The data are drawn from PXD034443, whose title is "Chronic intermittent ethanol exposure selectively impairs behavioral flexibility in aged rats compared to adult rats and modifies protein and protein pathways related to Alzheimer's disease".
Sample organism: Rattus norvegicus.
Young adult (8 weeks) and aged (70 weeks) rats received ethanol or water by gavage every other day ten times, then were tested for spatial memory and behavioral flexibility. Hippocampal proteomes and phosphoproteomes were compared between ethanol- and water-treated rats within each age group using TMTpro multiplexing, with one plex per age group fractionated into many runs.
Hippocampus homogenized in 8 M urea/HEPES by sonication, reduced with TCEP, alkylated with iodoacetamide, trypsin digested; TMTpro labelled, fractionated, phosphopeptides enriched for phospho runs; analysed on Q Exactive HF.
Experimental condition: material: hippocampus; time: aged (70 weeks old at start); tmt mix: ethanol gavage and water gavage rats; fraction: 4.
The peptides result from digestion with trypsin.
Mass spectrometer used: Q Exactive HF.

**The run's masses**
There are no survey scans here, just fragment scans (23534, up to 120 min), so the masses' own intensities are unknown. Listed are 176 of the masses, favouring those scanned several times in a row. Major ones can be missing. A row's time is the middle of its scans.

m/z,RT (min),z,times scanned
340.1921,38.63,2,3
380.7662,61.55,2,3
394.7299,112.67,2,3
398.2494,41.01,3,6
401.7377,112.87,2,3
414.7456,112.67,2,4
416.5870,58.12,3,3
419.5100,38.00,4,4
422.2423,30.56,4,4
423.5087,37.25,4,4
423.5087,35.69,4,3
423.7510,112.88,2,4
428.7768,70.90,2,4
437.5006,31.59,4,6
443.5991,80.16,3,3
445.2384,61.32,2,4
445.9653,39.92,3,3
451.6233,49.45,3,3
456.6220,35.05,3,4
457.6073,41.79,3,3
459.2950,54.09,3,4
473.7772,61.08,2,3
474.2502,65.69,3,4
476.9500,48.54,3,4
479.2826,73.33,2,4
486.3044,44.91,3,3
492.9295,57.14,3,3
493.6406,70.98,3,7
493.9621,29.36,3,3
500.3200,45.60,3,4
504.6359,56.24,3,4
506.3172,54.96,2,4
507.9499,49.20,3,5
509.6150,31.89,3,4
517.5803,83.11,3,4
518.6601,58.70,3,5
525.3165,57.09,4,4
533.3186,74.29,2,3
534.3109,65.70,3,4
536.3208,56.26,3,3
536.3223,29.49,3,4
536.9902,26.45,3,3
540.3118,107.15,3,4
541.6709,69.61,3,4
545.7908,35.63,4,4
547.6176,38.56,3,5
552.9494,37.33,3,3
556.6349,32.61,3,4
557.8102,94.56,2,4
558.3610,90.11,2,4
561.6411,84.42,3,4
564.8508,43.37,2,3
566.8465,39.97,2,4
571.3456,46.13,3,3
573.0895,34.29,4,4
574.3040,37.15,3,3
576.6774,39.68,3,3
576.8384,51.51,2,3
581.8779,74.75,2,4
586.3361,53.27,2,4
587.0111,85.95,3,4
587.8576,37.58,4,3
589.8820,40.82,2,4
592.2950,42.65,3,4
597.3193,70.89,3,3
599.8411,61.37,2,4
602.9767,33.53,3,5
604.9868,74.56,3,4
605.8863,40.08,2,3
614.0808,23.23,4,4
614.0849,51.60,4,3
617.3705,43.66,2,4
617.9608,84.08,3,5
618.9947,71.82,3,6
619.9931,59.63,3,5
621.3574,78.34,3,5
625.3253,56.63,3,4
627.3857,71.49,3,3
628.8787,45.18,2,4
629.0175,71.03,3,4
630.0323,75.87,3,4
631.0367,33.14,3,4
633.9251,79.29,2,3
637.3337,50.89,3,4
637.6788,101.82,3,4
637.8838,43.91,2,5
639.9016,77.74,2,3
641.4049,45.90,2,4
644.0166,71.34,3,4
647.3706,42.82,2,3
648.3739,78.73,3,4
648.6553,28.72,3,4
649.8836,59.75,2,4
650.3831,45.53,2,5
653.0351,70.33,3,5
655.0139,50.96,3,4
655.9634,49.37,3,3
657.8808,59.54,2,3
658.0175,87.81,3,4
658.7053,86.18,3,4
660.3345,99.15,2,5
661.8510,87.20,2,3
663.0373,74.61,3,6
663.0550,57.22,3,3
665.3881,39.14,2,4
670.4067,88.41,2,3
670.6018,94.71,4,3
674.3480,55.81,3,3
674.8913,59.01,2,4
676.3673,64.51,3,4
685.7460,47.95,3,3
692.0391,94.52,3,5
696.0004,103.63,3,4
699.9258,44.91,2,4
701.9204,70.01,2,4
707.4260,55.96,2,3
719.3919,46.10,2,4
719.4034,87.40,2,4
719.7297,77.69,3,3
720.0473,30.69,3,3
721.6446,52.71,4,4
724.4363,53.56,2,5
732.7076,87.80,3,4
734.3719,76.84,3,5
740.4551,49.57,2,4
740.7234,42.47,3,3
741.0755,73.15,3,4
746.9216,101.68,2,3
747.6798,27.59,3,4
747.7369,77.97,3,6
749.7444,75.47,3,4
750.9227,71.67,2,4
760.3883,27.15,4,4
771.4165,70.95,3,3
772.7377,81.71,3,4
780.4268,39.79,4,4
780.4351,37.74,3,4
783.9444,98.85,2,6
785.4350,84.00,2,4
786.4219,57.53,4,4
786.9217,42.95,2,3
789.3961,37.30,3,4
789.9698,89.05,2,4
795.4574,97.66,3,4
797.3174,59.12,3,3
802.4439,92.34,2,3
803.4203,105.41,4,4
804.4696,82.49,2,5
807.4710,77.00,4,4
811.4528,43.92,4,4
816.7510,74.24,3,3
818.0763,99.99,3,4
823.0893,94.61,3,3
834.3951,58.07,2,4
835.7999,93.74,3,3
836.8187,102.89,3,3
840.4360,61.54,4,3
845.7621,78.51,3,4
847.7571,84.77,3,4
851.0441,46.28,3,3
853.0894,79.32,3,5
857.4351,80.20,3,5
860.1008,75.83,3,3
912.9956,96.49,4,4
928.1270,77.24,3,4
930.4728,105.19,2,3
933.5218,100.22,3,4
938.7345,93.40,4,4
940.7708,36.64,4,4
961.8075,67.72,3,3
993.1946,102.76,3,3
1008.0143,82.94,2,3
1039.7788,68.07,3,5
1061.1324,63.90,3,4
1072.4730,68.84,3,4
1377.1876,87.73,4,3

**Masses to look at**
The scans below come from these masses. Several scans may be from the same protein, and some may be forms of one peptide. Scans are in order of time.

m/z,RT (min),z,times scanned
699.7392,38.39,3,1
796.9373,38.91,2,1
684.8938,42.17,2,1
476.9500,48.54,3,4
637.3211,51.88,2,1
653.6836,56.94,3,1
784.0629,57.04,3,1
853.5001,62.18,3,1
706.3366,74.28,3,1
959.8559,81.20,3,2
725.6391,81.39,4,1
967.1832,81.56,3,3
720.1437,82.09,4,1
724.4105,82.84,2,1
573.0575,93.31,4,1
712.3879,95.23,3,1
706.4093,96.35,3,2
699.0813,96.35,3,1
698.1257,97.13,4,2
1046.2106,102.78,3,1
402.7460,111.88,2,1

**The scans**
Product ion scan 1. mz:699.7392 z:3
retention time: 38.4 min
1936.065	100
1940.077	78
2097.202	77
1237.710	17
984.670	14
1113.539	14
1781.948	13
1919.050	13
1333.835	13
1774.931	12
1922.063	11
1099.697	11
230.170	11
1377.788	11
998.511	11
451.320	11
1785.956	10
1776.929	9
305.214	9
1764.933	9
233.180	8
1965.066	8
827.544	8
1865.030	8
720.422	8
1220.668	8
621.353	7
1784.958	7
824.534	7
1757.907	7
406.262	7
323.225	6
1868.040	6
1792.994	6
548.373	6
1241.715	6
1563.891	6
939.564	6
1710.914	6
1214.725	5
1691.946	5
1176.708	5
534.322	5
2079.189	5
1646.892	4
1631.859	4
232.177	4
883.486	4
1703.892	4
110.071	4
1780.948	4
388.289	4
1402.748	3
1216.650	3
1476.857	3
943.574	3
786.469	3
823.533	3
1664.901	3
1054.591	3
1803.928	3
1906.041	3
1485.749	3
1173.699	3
Candidates, best first:
#1 (+304.21)-TQSVNIEQLTDLK(+304.21) - 0.25
#2 something unlisted - 0.75
From: NF-kappa-B inhibitor zeta (Nfkbiz, A0A0G2K6U7), if the peptide is right
Marked peaks: y1 = 451.320 | y9 = 1377.788 | y10 = 1476.857 | y11 = 1563.891 | y12 = 1691.946 | b1 = 406.262 | b2 = 534.322 | b3 = 621.353 | b4 = 720.422 | b12 = 1646.892 | prec = 2097.202 | whole tag = 305.214

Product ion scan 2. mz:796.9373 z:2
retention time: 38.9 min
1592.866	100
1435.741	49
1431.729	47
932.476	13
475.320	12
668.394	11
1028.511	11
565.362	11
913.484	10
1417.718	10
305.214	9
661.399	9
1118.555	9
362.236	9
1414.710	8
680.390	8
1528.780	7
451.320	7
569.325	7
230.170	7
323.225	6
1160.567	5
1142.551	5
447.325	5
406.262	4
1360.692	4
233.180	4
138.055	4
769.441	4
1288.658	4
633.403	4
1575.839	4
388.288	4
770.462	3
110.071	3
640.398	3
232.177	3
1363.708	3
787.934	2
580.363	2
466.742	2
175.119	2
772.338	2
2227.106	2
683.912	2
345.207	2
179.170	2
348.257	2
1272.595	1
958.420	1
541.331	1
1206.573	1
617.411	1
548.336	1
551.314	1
Candidates, best first:
#1 (+304.21)-GIWHN(+0.98)DNK(+304.21) - 0.98
From: Creatine kinase B-type (Ckb, P07335) (or a close relative)
Marked peaks: y1 = 451.320 | y2 = 565.362 | y3 = 680.390 | y5 = 932.476 | y5²⁺ = 466.742 | y6 = 1118.555 | b1 = 362.236 | b2 = 475.320 | b3 = 661.399 | b5 = 913.484 | b6 = 1028.511 | b7 = 1142.551 | y2-NH3 = 548.336 | a2 = 447.325 | a3 = 633.403 | prec-H2O²⁺ = 787.934 | prec = 1592.866 | imm(H) = 110.071 | whole tag = 305.214

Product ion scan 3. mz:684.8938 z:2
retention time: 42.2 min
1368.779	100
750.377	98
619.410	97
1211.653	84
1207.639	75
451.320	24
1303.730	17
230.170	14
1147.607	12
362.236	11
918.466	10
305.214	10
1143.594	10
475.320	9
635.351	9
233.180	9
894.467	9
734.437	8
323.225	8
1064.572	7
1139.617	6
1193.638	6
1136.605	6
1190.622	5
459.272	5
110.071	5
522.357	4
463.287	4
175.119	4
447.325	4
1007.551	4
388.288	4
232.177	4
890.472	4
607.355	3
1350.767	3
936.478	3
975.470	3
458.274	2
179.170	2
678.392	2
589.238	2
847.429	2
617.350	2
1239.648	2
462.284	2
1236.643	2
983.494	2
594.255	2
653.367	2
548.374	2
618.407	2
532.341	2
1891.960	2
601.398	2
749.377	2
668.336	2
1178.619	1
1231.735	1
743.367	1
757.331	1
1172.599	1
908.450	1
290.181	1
Candidates, best first:
#1 (+304.21)-GLC(+57.02)DPAK(+304.21) - 0.99
From: SNF-related serine/threonine-protein kinase (Snrk, Q63553)
Marked peaks: y1 = 451.320 | y2 = 522.357 | y3 = 619.410 | y4 = 734.437 | y5 = 894.467 | y6 = 1007.551 | b1 = 362.236 | b2 = 475.320 | b3 = 635.351 | b4 = 750.377 | b5 = 847.429 | b6 = 918.466 | y3-H2O = 601.398 | a2 = 447.325 | a3 = 607.355 | a6 = 890.472 | prec = 1368.779 | whole tag = 305.214

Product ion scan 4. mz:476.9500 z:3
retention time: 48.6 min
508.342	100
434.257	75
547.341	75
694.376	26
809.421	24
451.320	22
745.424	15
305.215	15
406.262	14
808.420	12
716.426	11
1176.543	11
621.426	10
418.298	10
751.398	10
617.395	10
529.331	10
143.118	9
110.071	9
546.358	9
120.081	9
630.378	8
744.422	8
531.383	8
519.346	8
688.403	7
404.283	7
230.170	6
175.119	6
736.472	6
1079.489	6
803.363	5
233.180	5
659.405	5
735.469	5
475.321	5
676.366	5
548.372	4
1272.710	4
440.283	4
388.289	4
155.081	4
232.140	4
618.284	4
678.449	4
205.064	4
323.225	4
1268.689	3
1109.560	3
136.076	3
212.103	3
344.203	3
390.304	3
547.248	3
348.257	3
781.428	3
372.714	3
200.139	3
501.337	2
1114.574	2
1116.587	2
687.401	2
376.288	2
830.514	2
Candidates, best first:
#1 (+304.21)-ELM(+15.99)GGIGK(+304.21) - 0.99
From: Reactive oxygen species modulator 1 (Romo1, A6KI91)
Marked peaks: y1 = 451.320 | y2 = 508.342 | y3 = 621.426 | y4 = 678.449 | y5 = 735.469 | b1 = 434.257 | b2 = 547.341 | b3 = 694.376 | b4 = 751.398 | b5 = 808.420 | b2-H2O = 529.331 | b3-CH4SO = 630.378 | b3-H2O = 676.366 | b4-CH4SO = 687.401 | b5-CH4SO = 744.422 | a1 = 406.262 | a2 = 519.346 | int M(+15.99)G = 205.064 | whole tag = 305.215

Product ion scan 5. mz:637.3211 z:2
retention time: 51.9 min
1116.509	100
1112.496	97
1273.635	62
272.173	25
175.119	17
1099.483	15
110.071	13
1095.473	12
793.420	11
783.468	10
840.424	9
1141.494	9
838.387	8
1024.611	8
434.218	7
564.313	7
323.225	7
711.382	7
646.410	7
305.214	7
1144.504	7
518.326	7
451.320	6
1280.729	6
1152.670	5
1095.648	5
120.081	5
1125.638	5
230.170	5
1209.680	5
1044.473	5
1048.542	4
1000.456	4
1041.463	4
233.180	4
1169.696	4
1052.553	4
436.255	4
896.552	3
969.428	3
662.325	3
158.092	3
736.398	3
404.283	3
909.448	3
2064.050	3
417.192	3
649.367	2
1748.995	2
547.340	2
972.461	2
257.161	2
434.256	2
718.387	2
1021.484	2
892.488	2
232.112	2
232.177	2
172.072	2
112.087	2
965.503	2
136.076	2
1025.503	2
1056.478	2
Candidates, best first:
#1 (+304.21)-MGAFEC(+57.02)VR - 0.90
From: Solute carrier family 25 member 36 (Slc25a36, D4ACN9)
Marked peaks: y1 = 175.119 | y3 = 434.218 | y7 = 838.387 | b1 = 436.255 | b3 = 564.313 | b4 = 711.382 | b5 = 840.424 | b6 = 1000.456 | y1-NH3 = 158.092 | y2-NH3 = 257.161 | y3-NH3 = 417.192 | a6 = 972.461 | prec = 1273.635 | imm(R-NH3) = 112.087 | imm(F) = 120.081 | whole tag = 305.214

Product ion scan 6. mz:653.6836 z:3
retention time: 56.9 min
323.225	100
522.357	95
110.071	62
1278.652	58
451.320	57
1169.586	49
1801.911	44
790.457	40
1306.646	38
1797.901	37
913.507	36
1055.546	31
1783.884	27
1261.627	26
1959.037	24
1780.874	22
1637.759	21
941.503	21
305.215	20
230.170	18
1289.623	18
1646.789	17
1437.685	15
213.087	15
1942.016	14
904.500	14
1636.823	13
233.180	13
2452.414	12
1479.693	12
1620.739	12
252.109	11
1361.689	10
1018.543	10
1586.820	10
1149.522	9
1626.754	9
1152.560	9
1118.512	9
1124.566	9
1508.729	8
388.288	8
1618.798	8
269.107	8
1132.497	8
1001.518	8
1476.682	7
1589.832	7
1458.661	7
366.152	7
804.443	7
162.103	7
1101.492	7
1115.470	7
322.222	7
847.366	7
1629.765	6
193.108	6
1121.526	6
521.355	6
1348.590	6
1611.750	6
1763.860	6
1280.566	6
Candidates, best first:
#1 (+304.21)-PDLSSHNNHMAK(+304.21) - 0.99
From: Creatine kinase B-type (Ckb, P07335)
Marked peaks: y1 = 451.320 | y2 = 522.357 | y4 = 790.457 | y5 = 904.500 | y6 = 1018.543 | b5 = 804.443 | b6 = 941.503 | b7 = 1055.546 | b8 = 1169.586 | b9 = 1306.646 | b10 = 1437.685 | b11 = 1508.729 | y6-NH3 = 1001.518 | b8-NH3 = 1152.560 | b9-NH3 = 1289.623 | a6 = 913.507 | a9 = 1278.652 | prec = 1959.037 | int HNN = 366.152 | imm(H) = 110.071 | whole tag = 305.215

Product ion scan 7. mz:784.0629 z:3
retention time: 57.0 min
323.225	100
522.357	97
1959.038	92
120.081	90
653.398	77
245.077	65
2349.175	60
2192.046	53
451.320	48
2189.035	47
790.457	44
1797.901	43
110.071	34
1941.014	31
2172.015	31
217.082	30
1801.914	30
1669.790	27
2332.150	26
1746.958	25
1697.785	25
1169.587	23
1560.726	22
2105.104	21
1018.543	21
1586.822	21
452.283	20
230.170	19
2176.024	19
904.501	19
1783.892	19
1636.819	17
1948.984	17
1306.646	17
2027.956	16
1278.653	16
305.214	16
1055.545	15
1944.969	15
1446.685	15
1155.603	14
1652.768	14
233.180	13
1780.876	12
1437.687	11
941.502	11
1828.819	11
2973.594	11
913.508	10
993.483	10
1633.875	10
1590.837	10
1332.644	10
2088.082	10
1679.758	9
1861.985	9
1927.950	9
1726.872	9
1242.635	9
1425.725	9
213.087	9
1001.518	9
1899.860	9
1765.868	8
Relative to scan 6, this peptide measures about 391.14 Da heavier. The peaks in common include scan 6's y1, y2, y4, y5 and y6. Shifted by that mass: scan 6's b6 to 1332.644 (b9 here), b7 to 1446.685 (b10 here), b8 to 1560.726 (b11 here), b9 to 1697.785 (b12 here), b10 to 1828.819 (b13 here).
Candidates, best first:
#1 (+304.21)-DEFPDLSSHNNHMAK(+304.21) - 0.99
From: Creatine kinase B-type (Ckb, P07335)
Marked peaks: y1 = 451.320 | y2 = 522.357 | y3 = 653.398 | y4 = 790.457 | y5 = 904.501 | y6 = 1018.543 | y7 = 1155.603 | y8 = 1242.635 | y13 = 1801.914 | b9 = 1332.644 | b10 = 1446.685 | b11 = 1560.726 | b12 = 1697.785 | b13 = 1828.819 | b14 = 1899.860 | y6-NH3 = 1001.518 | y10-NH3 = 1425.725 | y12-H2O = 1636.819 | y13-H2O = 1783.892 | a12 = 1669.790 | imm(H) = 110.071 | imm(F) = 120.081 | whole tag = 305.214

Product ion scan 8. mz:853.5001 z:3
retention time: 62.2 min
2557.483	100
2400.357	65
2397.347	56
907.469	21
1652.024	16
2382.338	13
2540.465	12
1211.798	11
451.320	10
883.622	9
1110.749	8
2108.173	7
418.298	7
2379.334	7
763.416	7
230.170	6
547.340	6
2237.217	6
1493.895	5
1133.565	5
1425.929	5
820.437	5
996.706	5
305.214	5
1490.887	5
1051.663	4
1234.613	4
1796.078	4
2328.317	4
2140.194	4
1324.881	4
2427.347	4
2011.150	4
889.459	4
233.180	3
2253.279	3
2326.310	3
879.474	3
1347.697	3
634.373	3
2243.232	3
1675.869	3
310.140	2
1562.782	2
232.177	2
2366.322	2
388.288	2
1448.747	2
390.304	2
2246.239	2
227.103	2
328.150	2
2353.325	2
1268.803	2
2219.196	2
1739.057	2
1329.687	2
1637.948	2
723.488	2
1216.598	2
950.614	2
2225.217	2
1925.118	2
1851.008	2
Candidates, best first:
#1 (+304.21)-LESEGSPETLTNLK(+304.21)K(+304.21) - 0.99
From: Very-long-chain (3R)-3-hydroxyacyl-CoA dehydratase (Hacd3, A6J5D7)
Marked peaks: y1 = 451.320 | y2 = 883.622 | y3 = 996.706 | y4 = 1110.749 | y5 = 1211.798 | y6 = 1324.881 | y7 = 1425.929 | y9 = 1652.024 | y10 = 1739.057 | y11 = 1796.078 | y12 = 1925.118 | b1 = 418.298 | b2 = 547.340 | b3 = 634.373 | b4 = 763.416 | b5 = 820.437 | b6 = 907.469 | b8 = 1133.565 | b9 = 1234.613 | b10 = 1347.697 | b11 = 1448.747 | b12 = 1562.782 | b13 = 1675.869 | b14 = 2108.173 | b6-H2O = 889.459 | b9-H2O = 1216.598 | b10-H2O = 1329.687 | a1 = 390.304 | a6 = 879.474 | int PET-H2O = 310.140 | int PET = 328.150 | whole tag = 305.214

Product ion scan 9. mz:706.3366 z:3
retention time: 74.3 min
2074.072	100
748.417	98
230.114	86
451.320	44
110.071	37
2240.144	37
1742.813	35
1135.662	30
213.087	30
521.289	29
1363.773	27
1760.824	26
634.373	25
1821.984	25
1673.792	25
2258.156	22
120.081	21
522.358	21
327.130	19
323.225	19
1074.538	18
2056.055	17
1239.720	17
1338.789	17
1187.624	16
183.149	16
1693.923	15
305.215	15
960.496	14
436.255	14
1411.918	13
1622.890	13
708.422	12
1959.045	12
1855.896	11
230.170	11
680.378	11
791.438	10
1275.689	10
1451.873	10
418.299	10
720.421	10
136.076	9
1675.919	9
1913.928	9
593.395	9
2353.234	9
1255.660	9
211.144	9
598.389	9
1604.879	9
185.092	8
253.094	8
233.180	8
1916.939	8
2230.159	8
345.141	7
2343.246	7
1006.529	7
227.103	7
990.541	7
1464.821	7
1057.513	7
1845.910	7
Candidates, best first:
#1 (+304.21)-TDLNPDNLQGGDDLDPN - 0.99
From: Creatine kinase B-type (Ckb, P07335)
Marked peaks: y2 = 230.114 | y3 = 345.141 | b2 = 521.289 | b3 = 634.373 | b4 = 748.417 | b6 = 960.496 | b7 = 1074.538 | b8 = 1187.624 | y2-NH3 = 213.087 | y3-H2O = 327.130 | b7-NH3 = 1057.513 | a4 = 720.421 | whole tag = 305.215

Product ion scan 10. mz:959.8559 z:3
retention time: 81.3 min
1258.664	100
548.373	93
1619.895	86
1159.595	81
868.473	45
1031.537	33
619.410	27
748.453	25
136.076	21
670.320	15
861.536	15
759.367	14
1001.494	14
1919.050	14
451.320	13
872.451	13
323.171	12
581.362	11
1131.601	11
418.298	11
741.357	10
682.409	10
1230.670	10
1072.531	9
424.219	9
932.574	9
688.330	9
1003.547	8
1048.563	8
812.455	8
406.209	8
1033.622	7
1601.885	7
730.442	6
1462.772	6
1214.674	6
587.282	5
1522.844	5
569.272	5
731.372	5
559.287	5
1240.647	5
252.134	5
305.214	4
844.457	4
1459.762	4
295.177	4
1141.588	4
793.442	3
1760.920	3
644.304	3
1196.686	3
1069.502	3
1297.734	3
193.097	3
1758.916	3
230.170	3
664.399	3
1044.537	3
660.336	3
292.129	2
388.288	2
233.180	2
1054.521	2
Candidates, best first:
#1 (+304.21)-LYTEGYQVPPGATYTAIEAPK(+304.21) - 0.99
From: NADH dehydrogenase [ubiquinone] iron-sulfur protein 2, mitochondrial (Ndufs2, Q641Y2)
Marked peaks: y1 = 451.320 | y2 = 548.373 | y3 = 619.410 | y4 = 748.453 | y5 = 861.536 | y6 = 932.574 | y7 = 1033.622 | y8 = 1196.686 | y9 = 1297.734 | y12 = 1522.844 | y13 = 1619.895 | b1 = 418.298 | b2 = 581.362 | b3 = 682.409 | b5 = 868.473 | b6 = 1031.537 | b7 = 1159.595 | b8 = 1258.664 | y4-H2O = 730.442 | y13-H2O = 1601.885 | b3-H2O = 664.399 | b4-H2O = 793.442 | b7-H2O = 1141.588 | b8-H2O = 1240.647 | a6 = 1003.547 | a7 = 1131.601 | a8 = 1230.670 | int PPG = 252.134 | int YQ = 292.129 | int PPGA = 323.171 | int PPGAT = 424.219 | int PPGATY = 587.282 | imm(Y) = 136.076 | whole tag = 305.214

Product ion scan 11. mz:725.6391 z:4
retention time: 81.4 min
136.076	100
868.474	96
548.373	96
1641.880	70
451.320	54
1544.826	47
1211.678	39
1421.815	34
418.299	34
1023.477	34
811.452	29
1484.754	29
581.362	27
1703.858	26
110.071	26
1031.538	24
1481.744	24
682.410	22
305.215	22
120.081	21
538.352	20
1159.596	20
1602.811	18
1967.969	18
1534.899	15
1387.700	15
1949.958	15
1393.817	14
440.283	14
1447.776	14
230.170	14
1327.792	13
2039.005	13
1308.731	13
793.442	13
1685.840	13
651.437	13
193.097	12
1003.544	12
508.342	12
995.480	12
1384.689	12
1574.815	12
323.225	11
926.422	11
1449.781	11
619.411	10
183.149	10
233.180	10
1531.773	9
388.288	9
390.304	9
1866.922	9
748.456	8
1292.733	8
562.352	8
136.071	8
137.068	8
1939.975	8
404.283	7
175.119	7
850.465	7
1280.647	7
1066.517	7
Candidates, best first: unidentified

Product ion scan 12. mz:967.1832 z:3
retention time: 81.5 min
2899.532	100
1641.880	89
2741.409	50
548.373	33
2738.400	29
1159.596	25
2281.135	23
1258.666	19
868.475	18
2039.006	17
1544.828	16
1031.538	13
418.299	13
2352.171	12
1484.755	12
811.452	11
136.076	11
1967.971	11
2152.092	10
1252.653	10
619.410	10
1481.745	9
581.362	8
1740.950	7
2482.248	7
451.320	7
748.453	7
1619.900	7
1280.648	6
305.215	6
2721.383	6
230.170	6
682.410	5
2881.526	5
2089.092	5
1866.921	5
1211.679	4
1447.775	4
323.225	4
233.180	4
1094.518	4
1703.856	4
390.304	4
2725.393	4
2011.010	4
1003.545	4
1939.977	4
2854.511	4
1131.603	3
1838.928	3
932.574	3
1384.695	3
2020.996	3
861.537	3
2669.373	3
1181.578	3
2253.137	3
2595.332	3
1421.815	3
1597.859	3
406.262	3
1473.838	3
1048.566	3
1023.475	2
Candidates, best first: unassigned

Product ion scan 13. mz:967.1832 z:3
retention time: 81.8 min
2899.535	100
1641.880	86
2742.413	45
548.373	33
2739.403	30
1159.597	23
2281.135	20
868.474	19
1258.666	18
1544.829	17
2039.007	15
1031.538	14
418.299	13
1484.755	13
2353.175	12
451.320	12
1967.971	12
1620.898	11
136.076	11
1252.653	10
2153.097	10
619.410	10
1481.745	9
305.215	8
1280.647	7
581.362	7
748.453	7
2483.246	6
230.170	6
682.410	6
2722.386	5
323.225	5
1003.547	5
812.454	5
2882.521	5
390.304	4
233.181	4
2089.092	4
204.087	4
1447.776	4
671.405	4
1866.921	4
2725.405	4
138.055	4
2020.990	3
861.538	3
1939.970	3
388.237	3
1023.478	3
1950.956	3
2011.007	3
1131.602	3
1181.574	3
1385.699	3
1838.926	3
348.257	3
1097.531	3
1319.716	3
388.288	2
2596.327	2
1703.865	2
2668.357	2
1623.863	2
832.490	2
Candidates, best first: no reliable match

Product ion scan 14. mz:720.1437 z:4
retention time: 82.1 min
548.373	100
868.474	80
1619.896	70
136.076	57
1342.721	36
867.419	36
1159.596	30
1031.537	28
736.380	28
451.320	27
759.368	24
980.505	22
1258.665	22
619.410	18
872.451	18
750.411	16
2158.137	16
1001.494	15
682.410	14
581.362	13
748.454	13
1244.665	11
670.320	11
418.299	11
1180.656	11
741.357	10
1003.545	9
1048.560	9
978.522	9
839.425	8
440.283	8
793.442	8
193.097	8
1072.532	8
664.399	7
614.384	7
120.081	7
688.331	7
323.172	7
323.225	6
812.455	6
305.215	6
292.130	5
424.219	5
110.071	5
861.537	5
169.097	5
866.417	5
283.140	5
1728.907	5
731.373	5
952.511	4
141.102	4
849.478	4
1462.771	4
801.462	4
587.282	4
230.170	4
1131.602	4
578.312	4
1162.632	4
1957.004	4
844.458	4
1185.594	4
The same neutral mass as scan 10, in a different charge state. Shared peaks include scan 10's b7, b8, y1, y2, y3, y4, y5 and y13.
Candidates, best first:
#1 (+304.21)-LYTEGYQVPPGATYTAIEAPK(+304.21) - 0.99
From: NADH dehydrogenase [ubiquinone] iron-sulfur protein 2, mitochondrial (Ndufs2, Q641Y2)
Marked peaks: y1 = 451.320 | y2 = 548.373 | y3 = 619.410 | y4 = 748.454 | y5 = 861.537 | y13 = 1619.896 | b1 = 418.299 | b2 = 581.362 | b3 = 682.410 | b5 = 868.474 | b6 = 1031.537 | b7 = 1159.596 | b8 = 1258.665 | b3-H2O = 664.399 | b4-H2O = 793.442 | a6 = 1003.545 | a7 = 1131.602 | int AP-CO = 141.102 | int AP = 169.097 | int YQ = 292.130 | int PPGA = 323.172 | int PPGAT = 424.219 | int PPGATY = 587.282 | imm(Y) = 136.076 | whole tag = 305.215

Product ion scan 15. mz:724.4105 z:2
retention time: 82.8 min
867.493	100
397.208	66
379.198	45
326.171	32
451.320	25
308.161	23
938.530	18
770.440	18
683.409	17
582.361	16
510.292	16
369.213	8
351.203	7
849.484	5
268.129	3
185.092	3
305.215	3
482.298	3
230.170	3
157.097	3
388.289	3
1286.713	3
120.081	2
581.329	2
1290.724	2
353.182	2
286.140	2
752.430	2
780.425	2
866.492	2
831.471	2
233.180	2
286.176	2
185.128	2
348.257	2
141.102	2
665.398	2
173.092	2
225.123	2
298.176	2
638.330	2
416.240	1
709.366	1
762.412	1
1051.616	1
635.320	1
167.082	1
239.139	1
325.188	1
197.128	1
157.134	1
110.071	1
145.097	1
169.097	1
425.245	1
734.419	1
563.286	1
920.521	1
Candidates, best first: unidentified

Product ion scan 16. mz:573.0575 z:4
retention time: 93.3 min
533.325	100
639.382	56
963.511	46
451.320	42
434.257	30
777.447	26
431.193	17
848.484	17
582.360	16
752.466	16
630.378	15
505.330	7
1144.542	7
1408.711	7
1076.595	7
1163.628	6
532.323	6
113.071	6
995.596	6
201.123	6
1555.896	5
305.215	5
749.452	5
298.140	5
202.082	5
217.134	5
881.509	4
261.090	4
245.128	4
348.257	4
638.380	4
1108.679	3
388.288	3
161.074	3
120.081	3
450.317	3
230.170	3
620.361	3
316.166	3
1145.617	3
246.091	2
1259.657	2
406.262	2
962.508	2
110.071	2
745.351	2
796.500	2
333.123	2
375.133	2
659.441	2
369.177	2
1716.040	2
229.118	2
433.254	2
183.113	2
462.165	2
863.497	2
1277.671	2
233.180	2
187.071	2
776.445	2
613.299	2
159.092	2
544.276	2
Candidates, best first:
#1 (+304.21)-EVPFADLSNMEIGMK(+304.21) - 0.99
From: Scaffold protein ILK (Ilk, Q99J82)
Marked peaks: y1 = 451.320 | y2 = 582.360 | y3 = 639.382 | y4 = 752.466 | y5 = 881.509 | b1 = 434.257 | b2 = 533.325 | b3 = 630.378 | b4 = 777.447 | b5 = 848.484 | b6 = 963.511 | b7 = 1076.595 | b8 = 1163.628 | b9 = 1277.671 | b10 = 1408.711 | y5-H2O = 863.497 | b8-H2O = 1145.617 | b9-H2O = 1259.657 | a1 = 406.262 | a2 = 505.330 | a4 = 749.452 | int LS-H2O = 183.113 | int AD = 187.071 | int LS = 201.123 | int SN = 202.082 | int PF-CO = 217.134 | int DL = 229.118 | int PF = 245.128 | int NM = 246.091 | int ME = 261.090 | int PFA = 316.166 | int SNM = 333.123 | int NME = 375.133 | int PFAD = 431.193 | int SNME = 462.165 | int PFADL = 544.276 | imm(F) = 120.081 | whole tag = 305.215

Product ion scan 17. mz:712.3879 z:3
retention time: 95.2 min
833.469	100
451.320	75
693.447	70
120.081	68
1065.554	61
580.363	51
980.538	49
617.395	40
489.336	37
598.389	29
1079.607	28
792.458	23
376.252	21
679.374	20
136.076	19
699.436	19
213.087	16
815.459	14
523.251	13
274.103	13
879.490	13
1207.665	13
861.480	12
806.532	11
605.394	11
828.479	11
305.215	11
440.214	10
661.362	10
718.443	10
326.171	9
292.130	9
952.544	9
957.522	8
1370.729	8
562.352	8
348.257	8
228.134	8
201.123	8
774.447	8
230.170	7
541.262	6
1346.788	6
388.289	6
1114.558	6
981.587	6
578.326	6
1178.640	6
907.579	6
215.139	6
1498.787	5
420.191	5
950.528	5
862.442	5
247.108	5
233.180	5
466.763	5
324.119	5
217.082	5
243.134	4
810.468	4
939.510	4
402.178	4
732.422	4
Candidates, best first:
#1 (+304.21)-WSTLSADIEETFK(+304.21) - 0.99
From: Conserved oligomeric Golgi complex subunit 7 (Cog7, Q3T1G7)
Marked peaks: y1 = 451.320 | y2 = 598.389 | y3 = 699.436 | y4 = 828.479 | y5 = 957.522 | b2 = 578.326 | b3 = 679.374 | b4 = 792.458 | b5 = 879.490 | b6 = 950.528 | b7 = 1065.554 | b8 = 1178.640 | y4-H2O = 810.468 | y5-H2O = 939.510 | b3-H2O = 661.362 | b4-H2O = 774.447 | b5-H2O = 861.480 | int SAD = 274.103 | imm(F) = 120.081 | whole tag = 305.215

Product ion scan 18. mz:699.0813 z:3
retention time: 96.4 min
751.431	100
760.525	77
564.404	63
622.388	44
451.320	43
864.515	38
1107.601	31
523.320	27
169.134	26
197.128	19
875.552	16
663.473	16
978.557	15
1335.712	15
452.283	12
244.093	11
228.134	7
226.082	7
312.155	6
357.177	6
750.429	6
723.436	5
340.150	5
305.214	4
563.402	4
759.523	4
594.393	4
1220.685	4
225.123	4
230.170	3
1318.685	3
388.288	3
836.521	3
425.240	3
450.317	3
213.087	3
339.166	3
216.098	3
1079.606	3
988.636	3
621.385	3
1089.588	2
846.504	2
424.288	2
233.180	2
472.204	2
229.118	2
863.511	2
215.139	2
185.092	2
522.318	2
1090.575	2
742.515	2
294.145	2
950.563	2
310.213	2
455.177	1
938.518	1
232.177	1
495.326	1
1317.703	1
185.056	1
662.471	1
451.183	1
Candidates, best first:
#1 (+304.21)-FAVELNELDPVLK(+304.21) - 0.99
From: Oxysterol-binding protein (Osbpl6, A6HMH4)
Marked peaks: y1 = 451.320 | y2 = 564.404 | y3 = 663.473 | y4 = 760.525 | y5 = 875.552 | y6 = 988.636 | b1 = 452.283 | b2 = 523.320 | b3 = 622.388 | b4 = 751.431 | b5 = 864.515 | b6 = 978.557 | b7 = 1107.601 | b8 = 1220.685 | b9 = 1335.712 | y4-H2O = 742.515 | b5-H2O = 846.504 | b7-H2O = 1089.588 | b7-NH3 = 1090.575 | b9-H2O = 1317.703 | b9-NH3 = 1318.685 | a1 = 424.288 | a2 = 495.326 | a3 = 594.393 | a4 = 723.436 | a5 = 836.521 | a6 = 950.563 | a7 = 1079.606 | int PV-CO = 169.134 | int DP-CO = 185.092 | int PV = 197.128 | int DP = 213.087 | int NE-CO = 216.098 | int NE-H2O = 226.082 | int LN = 228.134 | int VE = 229.118 | int NE = 244.093 | int PVL = 310.213 | int DPV = 312.155 | int ELN-H2O = 339.166 | int ELN = 357.177 | int LDPV = 425.240 | int NELD = 472.204 | whole tag = 305.214

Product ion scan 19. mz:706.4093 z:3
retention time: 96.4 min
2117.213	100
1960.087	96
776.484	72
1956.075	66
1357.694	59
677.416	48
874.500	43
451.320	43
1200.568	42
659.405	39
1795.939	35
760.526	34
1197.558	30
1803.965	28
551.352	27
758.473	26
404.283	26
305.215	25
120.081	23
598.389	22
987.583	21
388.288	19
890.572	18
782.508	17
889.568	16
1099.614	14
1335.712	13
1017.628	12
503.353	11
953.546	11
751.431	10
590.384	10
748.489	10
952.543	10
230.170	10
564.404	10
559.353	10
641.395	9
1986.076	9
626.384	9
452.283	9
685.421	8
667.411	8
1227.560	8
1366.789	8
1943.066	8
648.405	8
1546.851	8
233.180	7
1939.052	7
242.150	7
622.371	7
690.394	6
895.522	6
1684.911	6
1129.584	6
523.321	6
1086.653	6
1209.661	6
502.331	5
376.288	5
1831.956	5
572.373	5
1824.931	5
Candidates, best first: no reliable match

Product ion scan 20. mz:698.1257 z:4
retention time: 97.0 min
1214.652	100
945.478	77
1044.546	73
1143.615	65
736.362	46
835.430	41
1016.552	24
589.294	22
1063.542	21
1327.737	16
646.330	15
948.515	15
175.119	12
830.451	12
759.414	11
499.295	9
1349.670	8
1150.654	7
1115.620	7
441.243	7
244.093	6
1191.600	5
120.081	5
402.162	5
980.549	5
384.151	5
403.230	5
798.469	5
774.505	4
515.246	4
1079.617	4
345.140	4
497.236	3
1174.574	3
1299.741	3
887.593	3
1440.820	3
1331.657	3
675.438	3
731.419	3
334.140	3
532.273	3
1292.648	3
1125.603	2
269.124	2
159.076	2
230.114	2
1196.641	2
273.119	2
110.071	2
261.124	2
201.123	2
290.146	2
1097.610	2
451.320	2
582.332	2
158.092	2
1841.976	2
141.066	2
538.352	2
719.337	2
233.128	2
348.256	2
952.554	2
Candidates, best first:
#1 (+304.21)-GHM(+15.99)LADVVAIIGTQDIVFGEIDR - 0.99
From: NADH dehydrogenase [ubiquinone] iron-sulfur protein 2, mitochondrial (Ndufs2, Q641Y2)
Marked peaks: y1 = 175.119 | y2 = 290.146 | y3 = 403.230 | y4 = 532.273 | y5 = 589.294 | y6 = 736.362 | y7 = 835.430 | y8 = 948.515 | y9 = 1063.542 | y10 = 1191.600 | y11 = 1292.648 | y12 = 1349.670 | b2 = 499.295 | b3 = 646.330 | b4 = 759.414 | b5 = 830.451 | b6 = 945.478 | b7 = 1044.546 | b8 = 1143.615 | b9 = 1214.652 | b10 = 1327.737 | b11 = 1440.820 | b15 = 1841.976 | y1-NH3 = 158.092 | y2-NH3 = 273.119 | y4-NH3 = 515.246 | y6-NH3 = 719.337 | y10-NH3 = 1174.574 | y12-H2O = 1331.657 | b3-CH4SO = 582.332 | b7-CH4SO = 980.549 | b8-CH4SO = 1079.617 | b8-H2O = 1125.603 | b9-CH4SO = 1150.654 | b9-H2O = 1196.641 | a4 = 731.419 | a7 = 1016.552 | a8 = 1115.620 | a10 = 1299.741 | int GT-H2O = 141.066 | int GT = 159.076 | int TQ = 230.114 | int QD = 244.093 | int FGE = 334.140 | int TQD = 345.140 | int GTQD = 402.162 | imm(H) = 110.071 | imm(F) = 120.081

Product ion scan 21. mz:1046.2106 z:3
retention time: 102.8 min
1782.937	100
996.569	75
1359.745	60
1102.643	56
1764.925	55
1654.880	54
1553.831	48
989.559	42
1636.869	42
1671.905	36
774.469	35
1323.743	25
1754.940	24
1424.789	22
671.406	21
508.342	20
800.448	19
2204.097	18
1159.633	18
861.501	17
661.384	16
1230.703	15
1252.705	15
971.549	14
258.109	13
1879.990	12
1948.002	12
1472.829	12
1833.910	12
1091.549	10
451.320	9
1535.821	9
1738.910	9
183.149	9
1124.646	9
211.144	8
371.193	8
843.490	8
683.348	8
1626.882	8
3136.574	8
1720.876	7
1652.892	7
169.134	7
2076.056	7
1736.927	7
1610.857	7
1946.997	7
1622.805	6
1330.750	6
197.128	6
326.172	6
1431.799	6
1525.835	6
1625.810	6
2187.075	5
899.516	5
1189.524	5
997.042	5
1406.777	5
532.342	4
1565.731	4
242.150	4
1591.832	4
Candidates, best first:
#1 (+304.21)-NLELSQIQEIVDC(+57.02)MYPVEYGK(+304.21) - 0.99
From: cGMP-dependent protein kinase (Prkg1, A0A8I6A9E8)
Marked peaks: y1 = 451.320 | y2 = 508.342 | y3 = 671.406 | y4 = 800.448 | y5 = 899.516 | y6 = 996.569 | y7 = 1159.633 | y10 = 1565.731 | b2 = 532.342 | b3 = 661.384 | b4 = 774.469 | b5 = 861.501 | b6 = 989.559 | b7 = 1102.643 | b8 = 1230.703 | b9 = 1359.745 | b10 = 1472.829 | b5-H2O = 843.490 | b6-H2O = 971.549 | int PVE = 326.172 | int IQE = 371.193

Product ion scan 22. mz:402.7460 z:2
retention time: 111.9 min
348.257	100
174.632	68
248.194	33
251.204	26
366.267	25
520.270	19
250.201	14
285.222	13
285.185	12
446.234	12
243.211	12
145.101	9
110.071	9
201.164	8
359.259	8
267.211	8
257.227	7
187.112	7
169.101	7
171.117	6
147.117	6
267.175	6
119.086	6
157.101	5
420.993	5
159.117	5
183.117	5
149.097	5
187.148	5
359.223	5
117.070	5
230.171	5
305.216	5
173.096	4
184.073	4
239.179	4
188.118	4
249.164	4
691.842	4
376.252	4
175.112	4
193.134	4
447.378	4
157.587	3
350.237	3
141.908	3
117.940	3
Candidates, best first: unassigned

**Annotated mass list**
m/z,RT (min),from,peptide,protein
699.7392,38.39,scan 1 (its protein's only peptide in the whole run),(+304.21)-TQSVNIEQLTDLK(+304.21) (only a guess),"Nfkbiz, if the peptide is right (rests on one peptide)"
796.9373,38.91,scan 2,(+304.21)-GIWHN(+0.98)DNK(+304.21),Ckb (or a close relative)
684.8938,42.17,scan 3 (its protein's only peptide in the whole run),(+304.21)-GLC(+57.02)DPAK(+304.21),Snrk (rests on one peptide)
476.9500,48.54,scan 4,(+304.21)-ELM(+15.99)GGIGK(+304.21),Romo1
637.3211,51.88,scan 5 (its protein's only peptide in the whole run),(+304.21)-MGAFEC(+57.02)VR,Slc25a36 (rests on one peptide)
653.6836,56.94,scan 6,(+304.21)-PDLSSHNNHMAK(+304.21),Ckb
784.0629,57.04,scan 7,(+304.21)-DEFPDLSSHNNHMAK(+304.21),Ckb
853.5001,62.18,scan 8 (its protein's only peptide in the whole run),(+304.21)-LESEGSPETLTNLK(+304.21)K(+304.21),Hacd3 (rests on one peptide)
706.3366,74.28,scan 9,(+304.21)-TDLNPDNLQGGDDLDPN,Ckb
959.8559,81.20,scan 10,(+304.21)-LYTEGYQVPPGATYTAIEAPK(+304.21),Ndufs2
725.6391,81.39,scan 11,unlabelled,-
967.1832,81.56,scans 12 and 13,unlabelled,-
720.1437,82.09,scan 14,(+304.21)-LYTEGYQVPPGATYTAIEAPK(+304.21),Ndufs2
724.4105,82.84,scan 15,unlabelled,-
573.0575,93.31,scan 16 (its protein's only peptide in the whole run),(+304.21)-EVPFADLSNMEIGMK(+304.21),Ilk (rests on one peptide)
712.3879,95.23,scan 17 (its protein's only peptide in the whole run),(+304.21)-WSTLSADIEETFK(+304.21),Cog7 (rests on one peptide)
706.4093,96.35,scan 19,unlabelled,-
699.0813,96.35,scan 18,(+304.21)-FAVELNELDPVLK(+304.21),Osbpl6
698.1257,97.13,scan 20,(+304.21)-GHM(+15.99)LADVVAIIGTQDIVFGEIDR,Ndufs2
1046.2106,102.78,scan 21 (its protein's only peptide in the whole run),(+304.21)-NLELSQIQEIVDC(+57.02)MYPVEYGK(+304.21),Prkg1 (rests on one peptide)
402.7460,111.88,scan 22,unlabelled,-

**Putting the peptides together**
- Scans 2, 6, 7 and 9: 4 peptides of Creatine kinase B-type (Ckb, P07335). These scans cover residues 18-32, 108-124 and 216-223 of its 381 residues. 1 of the peptides could also come from a close relative.
- Scans 10, 14 and 20: 2 peptides of NADH dehydrogenase [ubiquinone] iron-sulfur protein 2, mitochondrial (Ndufs2, Q641Y2). These scans cover residues 384-404 and 441-463 of its 463 residues.